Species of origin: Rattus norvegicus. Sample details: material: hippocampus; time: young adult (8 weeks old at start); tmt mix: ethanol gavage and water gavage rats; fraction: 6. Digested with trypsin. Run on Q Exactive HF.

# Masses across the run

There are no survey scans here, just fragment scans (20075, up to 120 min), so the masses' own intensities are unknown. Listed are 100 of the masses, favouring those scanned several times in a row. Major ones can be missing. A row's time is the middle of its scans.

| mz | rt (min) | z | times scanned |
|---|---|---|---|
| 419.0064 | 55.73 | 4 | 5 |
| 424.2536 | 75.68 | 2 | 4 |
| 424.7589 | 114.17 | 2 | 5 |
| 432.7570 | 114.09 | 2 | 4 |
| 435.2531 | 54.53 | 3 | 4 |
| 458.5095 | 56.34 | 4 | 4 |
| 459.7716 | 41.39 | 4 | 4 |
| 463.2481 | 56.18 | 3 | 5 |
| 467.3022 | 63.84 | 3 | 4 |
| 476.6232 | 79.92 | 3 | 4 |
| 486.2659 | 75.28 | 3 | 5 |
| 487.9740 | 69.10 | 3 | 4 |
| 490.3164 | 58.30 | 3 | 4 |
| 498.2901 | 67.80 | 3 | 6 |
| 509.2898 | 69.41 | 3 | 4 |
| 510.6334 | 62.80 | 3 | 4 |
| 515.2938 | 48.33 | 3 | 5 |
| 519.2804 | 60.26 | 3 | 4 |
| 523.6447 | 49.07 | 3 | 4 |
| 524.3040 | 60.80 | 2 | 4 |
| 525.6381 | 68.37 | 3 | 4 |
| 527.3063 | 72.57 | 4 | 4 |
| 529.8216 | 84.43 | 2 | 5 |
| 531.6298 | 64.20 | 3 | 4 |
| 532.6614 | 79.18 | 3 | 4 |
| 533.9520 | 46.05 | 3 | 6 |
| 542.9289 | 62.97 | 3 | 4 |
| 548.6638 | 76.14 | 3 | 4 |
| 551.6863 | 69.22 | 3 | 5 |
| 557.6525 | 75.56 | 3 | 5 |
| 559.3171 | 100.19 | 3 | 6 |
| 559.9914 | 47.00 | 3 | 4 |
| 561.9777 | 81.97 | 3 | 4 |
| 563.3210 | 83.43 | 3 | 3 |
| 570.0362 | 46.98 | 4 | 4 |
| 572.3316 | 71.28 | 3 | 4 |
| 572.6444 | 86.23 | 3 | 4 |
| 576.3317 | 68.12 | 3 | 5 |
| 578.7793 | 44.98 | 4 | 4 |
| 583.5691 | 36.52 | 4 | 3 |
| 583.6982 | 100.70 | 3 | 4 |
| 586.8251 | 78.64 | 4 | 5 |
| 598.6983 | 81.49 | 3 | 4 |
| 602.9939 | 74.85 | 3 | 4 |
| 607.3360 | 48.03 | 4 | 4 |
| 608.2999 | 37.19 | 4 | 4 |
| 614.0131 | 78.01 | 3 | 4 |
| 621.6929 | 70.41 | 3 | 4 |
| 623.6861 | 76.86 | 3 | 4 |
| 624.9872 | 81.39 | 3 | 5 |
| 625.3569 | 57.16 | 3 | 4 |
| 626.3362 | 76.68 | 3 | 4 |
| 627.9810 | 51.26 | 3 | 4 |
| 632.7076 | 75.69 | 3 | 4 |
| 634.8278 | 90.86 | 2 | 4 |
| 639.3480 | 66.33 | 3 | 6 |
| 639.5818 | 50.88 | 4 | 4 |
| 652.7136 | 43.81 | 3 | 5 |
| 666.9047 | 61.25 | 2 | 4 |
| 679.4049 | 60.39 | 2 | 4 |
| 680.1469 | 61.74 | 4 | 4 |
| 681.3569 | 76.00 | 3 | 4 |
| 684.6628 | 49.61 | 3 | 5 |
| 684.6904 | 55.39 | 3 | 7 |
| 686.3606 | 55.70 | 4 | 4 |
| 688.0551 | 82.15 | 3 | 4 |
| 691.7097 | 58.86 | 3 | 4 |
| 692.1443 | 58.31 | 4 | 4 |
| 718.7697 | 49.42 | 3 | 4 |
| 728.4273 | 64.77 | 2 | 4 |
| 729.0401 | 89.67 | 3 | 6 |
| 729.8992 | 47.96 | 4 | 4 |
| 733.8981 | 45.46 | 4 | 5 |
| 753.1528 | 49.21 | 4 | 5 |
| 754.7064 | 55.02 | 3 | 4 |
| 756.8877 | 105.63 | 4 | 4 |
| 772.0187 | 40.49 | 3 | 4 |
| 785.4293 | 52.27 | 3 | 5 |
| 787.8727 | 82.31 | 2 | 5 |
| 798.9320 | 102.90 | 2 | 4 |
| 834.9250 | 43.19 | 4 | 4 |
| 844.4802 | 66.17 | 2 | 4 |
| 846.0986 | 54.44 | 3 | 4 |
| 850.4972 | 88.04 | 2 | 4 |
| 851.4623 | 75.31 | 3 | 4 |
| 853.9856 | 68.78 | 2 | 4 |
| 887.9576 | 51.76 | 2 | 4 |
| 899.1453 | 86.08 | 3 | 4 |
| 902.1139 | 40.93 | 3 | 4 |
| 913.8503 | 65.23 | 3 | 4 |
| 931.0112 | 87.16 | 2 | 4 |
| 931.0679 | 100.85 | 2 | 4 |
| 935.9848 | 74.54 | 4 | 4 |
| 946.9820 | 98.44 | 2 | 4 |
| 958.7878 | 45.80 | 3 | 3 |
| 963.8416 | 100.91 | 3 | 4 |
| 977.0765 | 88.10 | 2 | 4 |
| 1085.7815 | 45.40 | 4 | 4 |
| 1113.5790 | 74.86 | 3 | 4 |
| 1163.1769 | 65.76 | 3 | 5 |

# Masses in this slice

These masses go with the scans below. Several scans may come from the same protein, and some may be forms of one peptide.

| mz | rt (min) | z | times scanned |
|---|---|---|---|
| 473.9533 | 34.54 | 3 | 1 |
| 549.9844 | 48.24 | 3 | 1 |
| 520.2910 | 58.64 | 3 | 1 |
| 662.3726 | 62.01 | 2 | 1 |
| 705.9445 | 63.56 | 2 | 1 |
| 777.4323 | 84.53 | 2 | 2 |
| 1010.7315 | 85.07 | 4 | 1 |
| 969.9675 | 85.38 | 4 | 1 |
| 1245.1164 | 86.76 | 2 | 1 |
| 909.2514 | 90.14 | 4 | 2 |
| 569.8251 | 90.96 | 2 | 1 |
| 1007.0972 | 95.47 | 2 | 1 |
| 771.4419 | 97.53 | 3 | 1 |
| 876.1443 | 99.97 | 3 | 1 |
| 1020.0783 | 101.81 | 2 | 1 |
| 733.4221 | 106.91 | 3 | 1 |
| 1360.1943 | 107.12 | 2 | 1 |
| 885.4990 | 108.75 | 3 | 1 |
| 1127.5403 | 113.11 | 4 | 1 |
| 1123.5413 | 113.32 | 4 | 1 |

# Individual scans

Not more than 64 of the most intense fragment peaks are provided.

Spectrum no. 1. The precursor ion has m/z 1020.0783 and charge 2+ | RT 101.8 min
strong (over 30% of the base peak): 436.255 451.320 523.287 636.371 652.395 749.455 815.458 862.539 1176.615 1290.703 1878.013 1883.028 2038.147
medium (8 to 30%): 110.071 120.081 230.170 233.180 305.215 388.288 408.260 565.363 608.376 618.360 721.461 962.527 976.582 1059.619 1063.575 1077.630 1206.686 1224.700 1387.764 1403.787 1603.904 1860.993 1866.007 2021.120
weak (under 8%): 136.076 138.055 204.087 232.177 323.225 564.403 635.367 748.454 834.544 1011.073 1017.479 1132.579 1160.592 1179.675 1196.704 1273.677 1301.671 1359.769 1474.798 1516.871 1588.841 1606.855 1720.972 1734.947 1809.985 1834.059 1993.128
Top hit: [TMTpro]-MSLIINTFYSNK[TMTpro]
Confidence: near certain
Also possible: none close
Source protein: Heat shock protein HSP 90-alpha (Hsp90aa1, P82995) (or a close relative)
What each peak is:
ion	m/z
y1	451.320
y2	565.363
y3	652.395
y4	815.458
y5	962.527
y6	1063.575
y8	1290.703
y9	1403.787
y10	1516.871
y11	1603.904
b1	436.255
b2	523.287
b3	636.371
b4	749.455
b5	862.539
b6	976.582
b7	1077.630
b8	1224.700
b9	1387.764
b10	1474.798
b11	1588.841
y3-NH3	635.367
y7-NH3	1160.592
y8-NH3	1273.677
b3-H2O	618.360
b7-H2O	1059.619
b8-H2O	1206.686
a1	408.260
a3	608.376
a4	721.461
a5	834.544
a8	1196.704
a9	1359.769
precursor-H2O^2+	1011.073
F immonium	120.081
Y immonium	136.076
whole tag	305.215

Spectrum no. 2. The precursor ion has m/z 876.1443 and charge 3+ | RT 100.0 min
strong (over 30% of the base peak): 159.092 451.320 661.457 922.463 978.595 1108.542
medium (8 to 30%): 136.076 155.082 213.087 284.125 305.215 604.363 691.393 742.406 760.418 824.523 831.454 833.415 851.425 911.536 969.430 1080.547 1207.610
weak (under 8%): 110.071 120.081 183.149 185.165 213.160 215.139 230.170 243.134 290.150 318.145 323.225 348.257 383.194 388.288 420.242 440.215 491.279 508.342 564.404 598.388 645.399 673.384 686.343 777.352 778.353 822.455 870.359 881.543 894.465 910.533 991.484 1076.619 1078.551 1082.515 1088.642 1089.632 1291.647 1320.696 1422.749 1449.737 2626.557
Top hit: [TMTpro]-DALSC[Carbamidomethyl]AWVIEAQPGYPIK[TMTpro]
Confidence: near certain
Also possible: none close
Source protein: CUB and Sushi multiple domains 2 (Csmd2, A0ABK0LJ80)
What each peak is:
ion	m/z
y1	451.320
y2	564.404
y3	661.457
y4	824.523
y5	881.543
y6	978.595
b1	420.242
b2	491.279
b3	604.363
b4	691.393
b5	851.425
b6	922.463
b7	1108.542
b8	1207.610
b9	1320.696
b10	1449.737
y7-NH3	1089.632
b4-H2O	673.384
b5-H2O	833.415
a6	894.465
a7	1080.547
internal PG	155.082
internal VI-CO	185.165
internal VI	213.160
internal IE-CO	215.139
internal IE	243.134
internal PGY	318.145
Y immonium	136.076
W immonium	159.092
whole tag	305.215

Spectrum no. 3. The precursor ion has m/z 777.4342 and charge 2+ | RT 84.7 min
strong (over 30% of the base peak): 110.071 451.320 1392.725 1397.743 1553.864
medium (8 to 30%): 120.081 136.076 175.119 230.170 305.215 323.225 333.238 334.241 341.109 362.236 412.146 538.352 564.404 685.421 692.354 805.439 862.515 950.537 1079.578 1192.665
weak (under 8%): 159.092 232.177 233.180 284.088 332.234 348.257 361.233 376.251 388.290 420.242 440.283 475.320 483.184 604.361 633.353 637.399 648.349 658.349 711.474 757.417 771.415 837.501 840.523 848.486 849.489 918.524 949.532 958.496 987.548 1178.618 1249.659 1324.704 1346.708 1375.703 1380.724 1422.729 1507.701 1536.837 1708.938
Top hit: [TMTpro]-ANSDIISLNFR
Confidence: very likely
Also possible: none close
Source protein: Protein FAM110B (Fam110b, Q5BJX5)
What each peak is:
ion	m/z
y1	175.119
y7	862.515
y10	1178.618
b1	376.251
b4	692.354
b5	805.439
b6	918.524
b7-H2O	987.548
a1	348.257
precursor	1553.864
F immonium	120.081
whole tag	305.215

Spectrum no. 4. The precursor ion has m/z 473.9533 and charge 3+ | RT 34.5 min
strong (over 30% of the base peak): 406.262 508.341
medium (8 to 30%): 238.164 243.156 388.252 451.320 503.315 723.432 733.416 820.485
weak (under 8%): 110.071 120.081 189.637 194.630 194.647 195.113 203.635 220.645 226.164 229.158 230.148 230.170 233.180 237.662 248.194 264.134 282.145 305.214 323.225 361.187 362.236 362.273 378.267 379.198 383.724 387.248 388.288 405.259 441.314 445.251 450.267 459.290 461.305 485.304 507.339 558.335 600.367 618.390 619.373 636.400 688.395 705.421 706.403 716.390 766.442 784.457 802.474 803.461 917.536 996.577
Top hit: [TMTpro]-TPPPSQGK[TMTpro]
Confidence: near certain
Also possible: none close
Source protein: Myelin basic protein (Mbp, P02688)
What each peak is:
ion	m/z
y1	451.320
y1^2+	226.164
y2	508.341
y3	636.400
y4	723.432
y5	820.485
y6	917.536
b1	406.262
b2	503.315
b3	600.367
b5	784.457
y3-H2O	618.390
y3-NH3	619.373
y4-H2O	705.421
y4-NH3	706.403
y5-H2O	802.474
y5-NH3	803.461
y6-H2O^2+	450.267
y7-H2O	996.577
b2-H2O	485.304
b5-H2O	766.442
a1	378.267
internal PP	195.113
internal PPS-H2O	264.134
internal PPS	282.145
internal PPPS	379.198
whole tag	305.214

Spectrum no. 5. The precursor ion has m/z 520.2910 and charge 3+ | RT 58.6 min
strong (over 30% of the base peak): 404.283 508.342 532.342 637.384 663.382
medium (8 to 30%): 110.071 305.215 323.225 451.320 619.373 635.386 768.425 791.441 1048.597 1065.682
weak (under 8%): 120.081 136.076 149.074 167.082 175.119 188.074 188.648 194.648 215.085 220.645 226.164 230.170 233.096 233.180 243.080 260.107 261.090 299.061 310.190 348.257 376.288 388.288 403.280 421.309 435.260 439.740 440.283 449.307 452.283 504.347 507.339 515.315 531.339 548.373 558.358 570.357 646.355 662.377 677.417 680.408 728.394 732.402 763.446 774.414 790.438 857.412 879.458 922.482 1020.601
Top hit: [TMTpro]-VQMQMEGK[TMTpro]
Confidence: near certain
Also possible: none close
Source protein: Mitochondrial uncoupling protein 4 (Slc25a27, A6JJ30)
What each peak is:
ion	m/z
y1	451.320
y1^2+	226.164
y2	508.342
y3	637.384
y4	768.425
b1	404.283
b2	532.342
b3	663.382
b4	791.441
b5	922.482
y3-H2O	619.373
y3-H2O^2+	310.190
y5-NH3	879.458
y5-H2O^2+	439.740
b2-NH3	515.315
b3-NH3	646.355
b4-NH3	774.414
a1	376.288
a2	504.347
a3	635.386
a4	763.446
internal ME-CO	233.096
internal ME-H2O	243.080
internal QM	260.107
internal ME	261.090
whole tag	305.215

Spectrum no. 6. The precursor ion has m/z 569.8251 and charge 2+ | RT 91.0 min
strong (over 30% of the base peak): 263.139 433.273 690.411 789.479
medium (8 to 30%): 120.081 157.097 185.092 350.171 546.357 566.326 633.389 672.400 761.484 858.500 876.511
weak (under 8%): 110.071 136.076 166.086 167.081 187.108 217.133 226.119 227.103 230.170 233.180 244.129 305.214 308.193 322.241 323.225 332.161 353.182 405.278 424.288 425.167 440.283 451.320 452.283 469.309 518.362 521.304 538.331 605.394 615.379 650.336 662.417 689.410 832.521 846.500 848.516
Top hit: [TMTpro]-QLSGVSPF
Confidence: near certain
Also possible: none close
Source protein: Mitochondrial uncoupling protein 4 (Slc25a27, A6JJ30)
What each peak is:
ion	m/z
y1	166.086
y2	263.139
y3	350.171
b1	433.273
b2	546.357
b3	633.389
b4	690.411
b5	789.479
b6	876.511
y3-H2O	332.161
b3-H2O	615.379
b4-H2O	672.400
b6-H2O	858.500
a1	405.278
a2	518.362
a3	605.394
a4	662.417
a5	761.484
a6	848.516
internal GV	157.097
internal SP-H2O	167.081
internal SP	185.092
internal VS	187.108
internal SGV-H2O	226.119
internal SGV	244.129
F immonium	120.081
whole tag	305.214

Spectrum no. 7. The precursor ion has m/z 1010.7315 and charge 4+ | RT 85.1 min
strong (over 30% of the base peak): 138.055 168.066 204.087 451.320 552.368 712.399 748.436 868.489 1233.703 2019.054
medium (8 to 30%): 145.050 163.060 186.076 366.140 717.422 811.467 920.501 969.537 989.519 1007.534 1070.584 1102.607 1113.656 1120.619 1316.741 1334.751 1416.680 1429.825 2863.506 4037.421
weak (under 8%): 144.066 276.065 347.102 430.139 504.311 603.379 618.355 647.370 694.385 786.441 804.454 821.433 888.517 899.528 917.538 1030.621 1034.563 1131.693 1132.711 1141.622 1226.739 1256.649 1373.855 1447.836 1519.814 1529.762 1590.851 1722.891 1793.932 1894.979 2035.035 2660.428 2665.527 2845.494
Top hit: [TMTpro]-AQN[Glycan:HexNAc2Hex6]VSILTLC[Carbamidomethyl]DATTGVC[Carbamidomethyl]TK[TMTpro] isolated at M+1
Confidence: very likely
Also possible: none close
Source protein: A-type potassium channel modulatory protein DPP6 (Dpp6, P46101)
What each peak is:
ion	m/z
y1	451.320
y2	552.368
y3	712.399
y4	811.467
y5	868.489
y6	969.537
y7	1070.584
y8	1141.622
y9	1256.649
y10	1416.680
y11	1529.762
b2	504.311
b3	618.355
b4	717.422
b5	804.454
b6	917.538
b7	1030.621
b11	1519.814
b12	1590.851
y3-H2O	694.385
b5-H2O	786.441
b6-H2O	899.528
b8-H2O	1113.656
b9-H2O	1226.739
oxonium HexNAc fragment	138.055
oxonium HexNAc fragment	144.066
oxonium HexNAc-2H2O	168.066
oxonium HexNAc-H2O	186.076
oxonium HexNAc	204.087
oxonium HexHexNAc	366.140
Y0	2660.428
Y1	2863.506
internal C[Carbamidomethyl]D	276.065
internal C[Carbamidomethyl]DA	347.102

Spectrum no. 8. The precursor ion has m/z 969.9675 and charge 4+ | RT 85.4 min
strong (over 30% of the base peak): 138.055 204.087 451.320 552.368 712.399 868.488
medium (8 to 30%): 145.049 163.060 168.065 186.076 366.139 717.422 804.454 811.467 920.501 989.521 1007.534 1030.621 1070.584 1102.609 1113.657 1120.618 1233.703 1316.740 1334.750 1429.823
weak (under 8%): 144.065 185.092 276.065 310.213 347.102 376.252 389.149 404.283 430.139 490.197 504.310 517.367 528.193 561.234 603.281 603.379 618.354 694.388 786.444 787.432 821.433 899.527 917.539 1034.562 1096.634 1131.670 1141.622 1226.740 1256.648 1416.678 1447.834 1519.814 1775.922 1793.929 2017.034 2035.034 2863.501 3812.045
Top hit: none found

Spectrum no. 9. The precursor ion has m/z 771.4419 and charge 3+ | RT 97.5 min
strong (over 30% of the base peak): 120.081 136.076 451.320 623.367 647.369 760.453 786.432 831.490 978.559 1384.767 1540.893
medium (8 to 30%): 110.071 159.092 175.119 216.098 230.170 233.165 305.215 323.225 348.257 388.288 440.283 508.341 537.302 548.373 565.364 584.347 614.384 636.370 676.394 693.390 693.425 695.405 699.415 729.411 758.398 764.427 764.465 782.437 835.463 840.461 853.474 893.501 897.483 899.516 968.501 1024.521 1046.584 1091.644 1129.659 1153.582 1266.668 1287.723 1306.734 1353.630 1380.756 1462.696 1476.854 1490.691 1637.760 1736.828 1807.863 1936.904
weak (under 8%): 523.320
Top hit: [TMTpro]-VNEIAFINTLEAQNK[TMTpro]
Confidence: near certain
Also possible: none close
Source protein: S-phase cyclin A-associated protein in the ER (Scaper, A0ABK0M1U7)
What each peak is:
ion	m/z
y1	451.320
y2	565.364
y3	693.425
y4	764.465
y5	893.501
b3	647.369
b4	760.453
b5	831.490
b6	978.559
b7	1091.644
b9	1306.734
y3-NH3	676.394
F immonium	120.081
whole tag	305.215

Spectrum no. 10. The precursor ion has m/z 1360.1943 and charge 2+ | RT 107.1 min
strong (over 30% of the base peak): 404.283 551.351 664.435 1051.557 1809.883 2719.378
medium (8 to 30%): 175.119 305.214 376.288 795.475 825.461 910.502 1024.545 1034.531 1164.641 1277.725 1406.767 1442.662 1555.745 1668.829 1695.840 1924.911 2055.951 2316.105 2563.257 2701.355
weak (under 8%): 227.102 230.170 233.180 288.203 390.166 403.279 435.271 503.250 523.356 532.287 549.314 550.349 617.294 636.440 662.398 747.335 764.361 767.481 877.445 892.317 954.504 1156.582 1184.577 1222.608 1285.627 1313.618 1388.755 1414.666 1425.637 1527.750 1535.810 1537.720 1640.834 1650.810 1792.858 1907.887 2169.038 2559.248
Top hit: [TMTpro]-VFIMDNC[Carbamidomethyl]EELIPEYLNFIR
Confidence: near certain
Also possible: none close
Source protein: Heat shock protein HSP 90-alpha (Hsp90aa1, P82995)
What each peak is:
ion	m/z
y1	175.119
y2	288.203
y3	435.271
y4	549.314
y5	662.398
y6	825.461
y7	954.504
y8	1051.557
y9	1164.641
y10	1277.725
y11	1406.767
y12	1535.810
y13	1695.840
y14	1809.883
y15	1924.911
y16	2055.951
y17	2169.038
y18	2316.105
b1	404.283
b2	551.351
b3	664.435
b4	795.475
b5	910.502
b6	1024.545
b7	1184.577
b8	1313.618
b9	1442.662
b10	1555.745
b11	1668.829
y4-NH3	532.287
y8-NH3	1034.531
y11-H2O	1388.755
y14-NH3	1792.858
y15-NH3	1907.887
b9-NH3	1425.637
b11-H2O	1650.810
a1	376.288
a2	523.356
a3	636.440
a4	767.481
a7	1156.582
a8	1285.627
a9	1414.666
a10	1527.750
a11	1640.834
precursor	2719.378
internal PE	227.102
internal PEY	390.166
internal IPEY	503.250
internal PEYLN	617.294
internal PEYLNF	764.361
whole tag	305.214

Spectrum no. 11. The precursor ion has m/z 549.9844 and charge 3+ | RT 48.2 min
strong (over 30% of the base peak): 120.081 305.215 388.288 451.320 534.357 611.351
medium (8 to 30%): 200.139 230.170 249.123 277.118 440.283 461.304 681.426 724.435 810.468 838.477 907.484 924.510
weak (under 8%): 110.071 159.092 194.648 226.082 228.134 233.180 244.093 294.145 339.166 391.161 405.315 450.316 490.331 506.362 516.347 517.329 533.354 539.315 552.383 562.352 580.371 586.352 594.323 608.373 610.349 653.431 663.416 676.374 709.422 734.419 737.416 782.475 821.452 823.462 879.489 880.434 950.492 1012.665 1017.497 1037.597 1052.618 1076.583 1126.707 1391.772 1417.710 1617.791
Top hit: TK[TMTpro]FENLC[Carbamidomethyl]K[TMTpro]
Confidence: near certain
Also possible: none close
Source protein: Heat shock protein HSP 90-alpha (Hsp90aa1, P82995)
What each peak is:
ion	m/z
y1	451.320
y2	611.351
y3	724.435
y4	838.477
b2	534.357
b3	681.426
b4	810.468
b5	924.510
b6	1037.597
y2-NH3	594.323
y4-NH3	821.452
y5-NH3	950.492
b2-H2O	516.347
b2-NH3	517.329
b3-H2O	663.416
b5-NH3	907.484
a2	506.362
a3	653.431
a4	782.475
internal NL-CO	200.139
internal EN-H2O	226.082
internal NL	228.134
internal EN	244.093
internal FE-CO	249.123
internal FE	277.118
internal FEN	391.161
internal K[TMTpro]FE	709.422
internal K[TMTpro]FEN	823.462
F immonium	120.081
whole tag	305.215

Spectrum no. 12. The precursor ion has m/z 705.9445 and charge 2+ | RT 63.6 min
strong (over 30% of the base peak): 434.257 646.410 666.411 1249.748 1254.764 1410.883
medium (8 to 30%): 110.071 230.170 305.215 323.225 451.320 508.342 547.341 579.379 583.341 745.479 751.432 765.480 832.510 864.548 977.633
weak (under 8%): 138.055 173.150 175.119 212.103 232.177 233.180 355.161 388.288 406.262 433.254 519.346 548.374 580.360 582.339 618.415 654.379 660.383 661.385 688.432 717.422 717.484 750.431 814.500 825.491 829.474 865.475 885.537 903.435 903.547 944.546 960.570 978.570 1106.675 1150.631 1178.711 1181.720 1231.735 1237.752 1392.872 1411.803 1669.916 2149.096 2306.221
Top hit: [TMTpro]-ELVVSAGK[TMTpro]
Confidence: near certain
Also possible: none close
Source protein: KIAA0319 like (Kiaa0319l, A0A8I6APE1)
What each peak is:
ion	m/z
y1	451.320
y2	508.342
y3	579.379
y4	666.411
y5	765.480
y6	864.548
y7	977.633
b1	434.257
b2	547.341
b3	646.410
b4	745.479
b5	832.510
b6	903.547
b7	960.570
b5-H2O	814.500
b6-H2O	885.537
a1	406.262
a2	519.346
a3	618.415
a4	717.484
precursor	1410.883
whole tag	305.215

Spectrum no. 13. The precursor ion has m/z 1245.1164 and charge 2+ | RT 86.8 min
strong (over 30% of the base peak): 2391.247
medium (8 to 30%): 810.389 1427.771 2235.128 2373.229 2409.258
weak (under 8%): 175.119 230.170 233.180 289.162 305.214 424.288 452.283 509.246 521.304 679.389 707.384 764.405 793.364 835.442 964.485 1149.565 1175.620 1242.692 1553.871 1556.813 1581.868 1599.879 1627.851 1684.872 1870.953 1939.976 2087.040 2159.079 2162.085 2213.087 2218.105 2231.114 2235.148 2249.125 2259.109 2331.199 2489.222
Top hit: [TMTpro]-FS[Phospho]WGAEGQK[TMTpro]PGFGYGGR
Confidence: near certain
Also possible: none close
Source protein: Myelin basic protein (Mbp, P02688)
What each peak is:
ion	m/z
y1	175.119
y3	289.162
y5	509.246
y8	810.389
y9	1242.692
y11	1427.771
y12	1556.813
y13	1627.851
y14	1684.872
y15	1870.953
b1	452.283
y8-NH3	793.364
y16-H3PO4	1939.976
b2-H3PO4	521.304
b3-H3PO4	707.384
b4-H3PO4	764.405
b5-H3PO4	835.442
b6-H3PO4	964.485
b8-H3PO4	1149.565
b9-H3PO4	1581.868
a1	424.288
precursor	2489.222
whole tag	305.214

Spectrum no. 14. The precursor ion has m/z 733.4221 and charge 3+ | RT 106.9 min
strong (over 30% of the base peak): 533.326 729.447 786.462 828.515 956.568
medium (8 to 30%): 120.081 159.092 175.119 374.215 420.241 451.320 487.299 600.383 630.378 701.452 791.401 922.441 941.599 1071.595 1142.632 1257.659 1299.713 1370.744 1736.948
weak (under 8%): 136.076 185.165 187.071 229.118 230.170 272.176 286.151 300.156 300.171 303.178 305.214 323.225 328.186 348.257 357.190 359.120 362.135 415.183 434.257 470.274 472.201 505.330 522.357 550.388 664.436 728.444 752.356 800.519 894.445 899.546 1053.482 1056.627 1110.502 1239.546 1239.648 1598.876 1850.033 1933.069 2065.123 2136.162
Top hit: [TMTpro]-DIPVVIDADGLWLIAQR
Confidence: near certain
Also possible: none close
Source protein: ATP-dependent (S)-NAD(P)H-hydrate dehydratase (Naxd, D4AAT7)
What each peak is:
ion	m/z
y1	175.119
y2	303.178
y3	374.215
y4	487.299
y5	600.383
y6	786.462
y7	899.546
y8	956.568
y9	1071.595
y10	1142.632
y11	1257.659
y12	1370.744
b1	420.241
b2	533.326
b3	630.378
b4	729.447
b5	828.515
b6	941.599
b7	1056.627
b10	1299.713
b12	1598.876
y2-NH3	286.151
y3-NH3	357.190
y4-NH3	470.274
y11-H2O	1239.648
a2	505.330
a4	701.452
a5	800.519
internal DA	187.071
internal ID	229.118
internal LW-CO	272.176
internal IDA	300.156
internal LW	300.171
internal VID	328.186
internal DADG	359.120
internal IDAD	415.183
W immonium	159.092
whole tag	305.214

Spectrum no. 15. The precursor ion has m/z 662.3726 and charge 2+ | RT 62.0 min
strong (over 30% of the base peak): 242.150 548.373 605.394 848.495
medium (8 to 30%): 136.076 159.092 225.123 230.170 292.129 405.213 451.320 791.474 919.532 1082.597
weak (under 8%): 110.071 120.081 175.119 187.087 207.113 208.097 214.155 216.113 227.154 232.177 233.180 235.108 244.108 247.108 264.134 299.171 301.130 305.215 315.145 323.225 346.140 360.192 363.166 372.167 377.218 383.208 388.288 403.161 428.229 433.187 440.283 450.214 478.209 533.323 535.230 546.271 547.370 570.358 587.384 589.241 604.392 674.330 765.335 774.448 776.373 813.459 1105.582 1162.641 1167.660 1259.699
Top hit: LQYAGWGPK[TMTpro]
Confidence: near certain
Also possible: none close
Source protein: A-type potassium channel modulatory protein DPP6 (Dpp6, P46101)
What each peak is:
ion	m/z
y1	451.320
y2	548.373
y3	605.394
y4	791.474
y5	848.495
y6	919.532
y7	1082.597
b2	242.150
b3	405.213
b7	776.373
y3-H2O	587.384
y4-NH3	774.448
b2-NH3	225.123
a2	214.155
a3	377.218
internal YA-CO	207.113
internal GW-CO	216.113
internal YA	235.108
internal GW	244.108
internal QY-CO	264.134
internal QY	292.129
internal GWG	301.130
internal AGW	315.145
internal QYA	363.166
internal AGWG	372.167
internal YAGW	478.209
Y immonium	136.076
W immonium	159.092
whole tag	305.215

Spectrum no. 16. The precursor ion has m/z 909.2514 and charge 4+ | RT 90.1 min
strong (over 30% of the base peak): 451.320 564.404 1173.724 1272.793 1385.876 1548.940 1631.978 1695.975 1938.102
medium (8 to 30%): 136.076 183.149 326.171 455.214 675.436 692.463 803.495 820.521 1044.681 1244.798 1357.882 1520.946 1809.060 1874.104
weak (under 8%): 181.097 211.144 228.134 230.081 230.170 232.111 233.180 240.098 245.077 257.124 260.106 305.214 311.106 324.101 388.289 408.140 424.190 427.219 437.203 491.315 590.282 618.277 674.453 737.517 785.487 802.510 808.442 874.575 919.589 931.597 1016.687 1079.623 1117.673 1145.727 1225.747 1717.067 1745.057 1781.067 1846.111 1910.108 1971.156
Top hit: [TMTpro]-K[TMTpro]HGLEVIYM[Oxidation]IEPIDEYC[Carbamidomethyl]VQQLK[TMTpro]
Confidence: near certain
Also possible: none close
Source protein: Heat shock protein HSP 90-alpha (Hsp90aa1, P82995)
What each peak is:
ion	m/z
y1	451.320
y2	564.404
y3	692.463
y4	820.521
y5	919.589
y6	1079.623
b1	737.517
b2	874.575
b3	931.597
b4	1044.681
b5	1173.724
b6	1272.793
b7	1385.876
b8	1548.940
b9	1695.975
b10	1809.060
b11	1938.102
y3-H2O	674.453
y3-NH3	675.436
y4-H2O	802.510
y4-NH3	803.495
b9-CH4SO	1631.978
b10-CH4SO	1745.057
b11-CH4SO	1874.104
b12-CH4SO	1971.156
a4	1016.687
a5	1145.727
a6	1244.798
a7	1357.882
a8	1520.946
a10	1781.067
a11	1910.108
internal PI-CO	183.149
internal PI	211.144
internal VQ	228.134
internal C[Carbamidomethyl]V-CO	232.111
internal DE	245.077
internal QQ	257.124
internal C[Carbamidomethyl]V	260.106
internal YM[Oxidation]	311.106
internal YC[Carbamidomethyl]	324.101
internal PID	326.171
internal DEY	408.140
internal IYM[Oxidation]	424.190
internal EPID	455.214
internal PIDEY	618.277
Y immonium	136.076
whole tag	305.214

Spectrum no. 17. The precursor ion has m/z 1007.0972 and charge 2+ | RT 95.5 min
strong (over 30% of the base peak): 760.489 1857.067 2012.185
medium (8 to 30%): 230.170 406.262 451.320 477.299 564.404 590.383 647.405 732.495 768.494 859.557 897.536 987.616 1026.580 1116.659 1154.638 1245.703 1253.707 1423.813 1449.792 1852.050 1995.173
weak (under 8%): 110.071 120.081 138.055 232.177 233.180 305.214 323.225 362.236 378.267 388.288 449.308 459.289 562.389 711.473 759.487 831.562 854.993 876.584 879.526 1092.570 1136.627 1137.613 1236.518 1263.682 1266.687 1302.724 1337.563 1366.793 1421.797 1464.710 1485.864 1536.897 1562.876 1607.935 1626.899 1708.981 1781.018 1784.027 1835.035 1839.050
Top hit: [TMTpro]-TALGIVQEEGFLK[TMTpro]
Confidence: near certain
Also possible: none close
Source protein: Mitochondrial uncoupling protein 4 (Slc25a27, A6JJ30)
What each peak is:
ion	m/z
y1	451.320
y2	564.404
y3	711.473
y4	768.494
y5	897.536
y6	1026.580
y7	1154.638
y8	1253.707
y9	1366.793
y10	1423.813
y11	1536.897
y12	1607.935
b1	406.262
b2	477.299
b3	590.383
b4	647.405
b5	760.489
b6	859.557
b7	987.616
b8	1116.659
b9	1245.703
b10	1302.724
b11	1449.792
b12	1562.876
y5-H2O	879.526
y7-H2O	1136.627
y7-NH3	1137.613
b2-H2O	459.289
a1	378.267
a2	449.308
a3	562.389
a5	732.495
a6	831.562
a11	1421.797
F immonium	120.081
whole tag	305.214

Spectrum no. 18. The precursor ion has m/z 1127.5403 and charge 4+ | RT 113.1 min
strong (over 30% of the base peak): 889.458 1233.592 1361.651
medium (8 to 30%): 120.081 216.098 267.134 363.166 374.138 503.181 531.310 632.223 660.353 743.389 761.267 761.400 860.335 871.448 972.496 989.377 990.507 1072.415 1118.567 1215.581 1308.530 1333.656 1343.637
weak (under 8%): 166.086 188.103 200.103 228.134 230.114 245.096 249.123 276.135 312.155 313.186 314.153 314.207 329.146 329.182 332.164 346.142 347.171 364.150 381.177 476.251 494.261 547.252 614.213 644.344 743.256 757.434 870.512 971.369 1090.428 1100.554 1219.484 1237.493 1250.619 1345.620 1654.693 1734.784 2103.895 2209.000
Top hit: [TMTpro]-PEETQTQDQPM[Oxidation]EEEEVETFAFQAEIAQLMSLIINTF
Confidence: likely
Also possible: [TMTpro]-PEETQTQDQPMEEEEVETFAFQAEIAQLM[Oxidation]SLIINTF (long shot); [TMTpro]-PEETQTQDQP[Oxidation]MEEEEVETFAFQAEIAQLMSLIINTF (long shot)
These differ only in where the modification sits.
Source protein: Heat shock protein HSP 90-alpha (Hsp90aa1, P82995)
What each peak is (best match):
ion	m/z
y1	166.086
y2	267.134
y3	381.177
y4	494.261
b2	531.310
b3	660.353
b4	761.400
b5	889.458
b6	990.507
b7	1118.567
b8	1233.592
b9	1361.651
b12	1734.784
y2-H2O	249.123
y3-H2O	363.166
y3-NH3	364.150
y4-H2O	476.251
b4-H2O	743.389
b5-H2O	871.448
b6-H2O	972.496
b7-H2O	1100.554
b8-H2O	1215.581
b9-H2O	1343.637
b15-H2O	2103.895
a9	1333.656
internal NT-CO	188.103
internal QA	200.103
internal NT	216.098
internal IN	228.134
internal TQ	230.114
internal PM[Oxidation]	245.096
internal FQ	276.135
internal IAQ	313.186
internal LMS-H2O	314.153
internal SLI	314.207
internal QAE	329.146
internal INT	329.182
internal LMS	332.164
internal AFQ	347.171
internal PM[Oxidation]E	374.138
internal PM[Oxidation]EE	503.181
internal PM[Oxidation]EEE	632.223
internal PM[Oxidation]EEEE	761.267
F immonium	120.081

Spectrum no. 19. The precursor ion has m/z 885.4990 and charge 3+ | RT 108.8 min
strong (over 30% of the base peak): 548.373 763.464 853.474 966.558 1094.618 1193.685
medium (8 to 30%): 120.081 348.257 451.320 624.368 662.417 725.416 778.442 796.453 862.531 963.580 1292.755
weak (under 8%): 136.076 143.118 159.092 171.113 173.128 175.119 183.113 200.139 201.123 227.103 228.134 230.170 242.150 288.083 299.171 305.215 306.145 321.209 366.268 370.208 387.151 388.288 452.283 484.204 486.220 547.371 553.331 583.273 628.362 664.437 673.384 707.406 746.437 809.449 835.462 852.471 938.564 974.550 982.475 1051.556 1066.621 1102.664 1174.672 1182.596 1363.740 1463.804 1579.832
Top hit: none found

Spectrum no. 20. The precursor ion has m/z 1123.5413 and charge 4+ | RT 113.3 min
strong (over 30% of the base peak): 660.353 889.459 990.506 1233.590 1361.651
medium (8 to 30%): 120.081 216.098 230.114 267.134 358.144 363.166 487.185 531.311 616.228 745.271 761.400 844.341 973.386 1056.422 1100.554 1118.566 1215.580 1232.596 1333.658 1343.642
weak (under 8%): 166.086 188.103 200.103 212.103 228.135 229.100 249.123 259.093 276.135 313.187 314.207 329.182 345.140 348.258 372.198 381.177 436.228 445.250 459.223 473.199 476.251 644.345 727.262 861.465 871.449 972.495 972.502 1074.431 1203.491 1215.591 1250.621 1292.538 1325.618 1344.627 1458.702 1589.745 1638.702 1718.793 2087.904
Top hit: [TMTpro]-PEETQTQDQPMEEEEVETFAFQAEIAQLMSLIINTF
Confidence: very likely
Also possible: none close
Source protein: Heat shock protein HSP 90-alpha (Hsp90aa1, P82995)
What each peak is:
ion	m/z
y1	166.086
y2	267.134
y3	381.177
b2	531.311
b3	660.353
b4	761.400
b5	889.459
b6	990.506
b7	1118.566
b8	1233.590
b9	1361.651
b10	1458.702
b11	1589.745
b12	1718.793
y2-H2O	249.123
y3-H2O	363.166
y4-H2O	476.251
b5-H2O	871.449
b6-H2O	972.495
b7-H2O	1100.554
b8-H2O	1215.580
b9-H2O	1343.642
b9-NH3	1344.627
b15-H2O	2087.904
a5	861.465
a9	1333.658
internal NT-CO	188.103
internal QA	200.103
internal TQ-H2O	212.103
internal NT	216.098
internal IN	228.135
internal PM	229.100
internal TQ	230.114
internal EE	259.093
internal FQ	276.135
internal IAQ	313.187
internal SLI	314.207
internal INT	329.182
internal TQD	345.140
internal PME	358.144
internal LMSL	445.250
internal TQTQ	459.223
internal QTQD	473.199
internal PMEE	487.185
internal PMEEE	616.228
internal PMEEEE	745.271
F immonium	120.081

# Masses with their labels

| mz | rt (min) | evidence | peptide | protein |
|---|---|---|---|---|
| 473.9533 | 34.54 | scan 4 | [TMTpro]-TPPPSQGK[TMTpro] | Mbp |
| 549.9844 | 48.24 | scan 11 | TK[TMTpro]FENLC[Carbamidomethyl]K[TMTpro] | Hsp90aa1 |
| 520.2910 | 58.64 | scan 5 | [TMTpro]-VQMQMEGK[TMTpro] | Slc25a27 |
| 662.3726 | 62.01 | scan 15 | LQYAGWGPK[TMTpro] | Dpp6 |
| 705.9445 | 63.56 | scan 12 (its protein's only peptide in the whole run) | [TMTpro]-ELVVSAGK[TMTpro] | KIAA0319 like (A0A8I6APE1) (rests on one peptide) |
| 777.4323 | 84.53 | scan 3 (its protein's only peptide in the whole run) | [TMTpro]-ANSDIISLNFR | Fam110b (rests on one peptide) |
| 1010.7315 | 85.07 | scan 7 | [TMTpro]-AQN[Glycan:HexNAc2Hex6]VSILTLC[Carbamidomethyl]DATTGVC[Carbamidomethyl]TK[TMTpro] isolated at M+1 | Dpp6 |
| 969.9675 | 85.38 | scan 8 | unassigned | - |
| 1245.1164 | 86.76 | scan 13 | [TMTpro]-FS[Phospho]WGAEGQK[TMTpro]PGFGYGGR | Mbp |
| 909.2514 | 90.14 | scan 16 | [TMTpro]-K[TMTpro]HGLEVIYM[Oxidation]IEPIDEYC[Carbamidomethyl]VQQLK[TMTpro] | Hsp90aa1 |
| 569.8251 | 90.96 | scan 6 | [TMTpro]-QLSGVSPF | Slc25a27 |
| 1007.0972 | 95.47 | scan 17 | [TMTpro]-TALGIVQEEGFLK[TMTpro] | Slc25a27 |
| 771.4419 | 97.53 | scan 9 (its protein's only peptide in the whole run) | [TMTpro]-VNEIAFINTLEAQNK[TMTpro] | Scaper (rests on one peptide) |
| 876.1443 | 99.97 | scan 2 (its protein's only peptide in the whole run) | [TMTpro]-DALSC[Carbamidomethyl]AWVIEAQPGYPIK[TMTpro] | Csmd2 (rests on one peptide) |
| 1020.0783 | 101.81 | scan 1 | [TMTpro]-MSLIINTFYSNK[TMTpro] | Hsp90aa1 (or a close relative) |
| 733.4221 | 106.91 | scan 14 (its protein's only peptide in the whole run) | [TMTpro]-DIPVVIDADGLWLIAQR | Naxd (rests on one peptide) |
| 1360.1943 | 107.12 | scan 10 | [TMTpro]-VFIMDNC[Carbamidomethyl]EELIPEYLNFIR | Hsp90aa1 |
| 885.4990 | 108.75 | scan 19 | unassigned | - |
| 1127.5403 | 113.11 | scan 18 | [TMTpro]-PEETQTQDQPM[Oxidation]EEEEVETFAFQAEIAQLMSLIINTF (site uncertain) | Hsp90aa1 |
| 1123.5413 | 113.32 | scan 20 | [TMTpro]-PEETQTQDQPMEEEEVETFAFQAEIAQLMSLIINTF | Hsp90aa1 |

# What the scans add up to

- Scans 1, 10, 11, 16, 18 and 20: 5 peptides of Heat shock protein HSP 90-alpha (Hsp90aa1, P82995). These scans cover residues 2-41, 369-387, 514-535 and 567-574 of its 733 residues. 1 of the peptides could also come from a close relative.
- Scans 4 and 13: 2 peptides of Myelin basic protein (Mbp, P02688). These scans cover residues 122-129 and 138-154 of its 195 residues.
- Scans 5, 6 and 17: 3 peptides of Mitochondrial uncoupling protein 4 (Slc25a27, A6JJ30). These scans cover residues 73-85, 152-159 and 315-322 of its 322 residues.
- Scans 7 and 15: 2 peptides of A-type potassium channel modulatory protein DPP6 (Dpp6, P46101). These scans cover residues 236-244 and 396-414 of its 859 residues.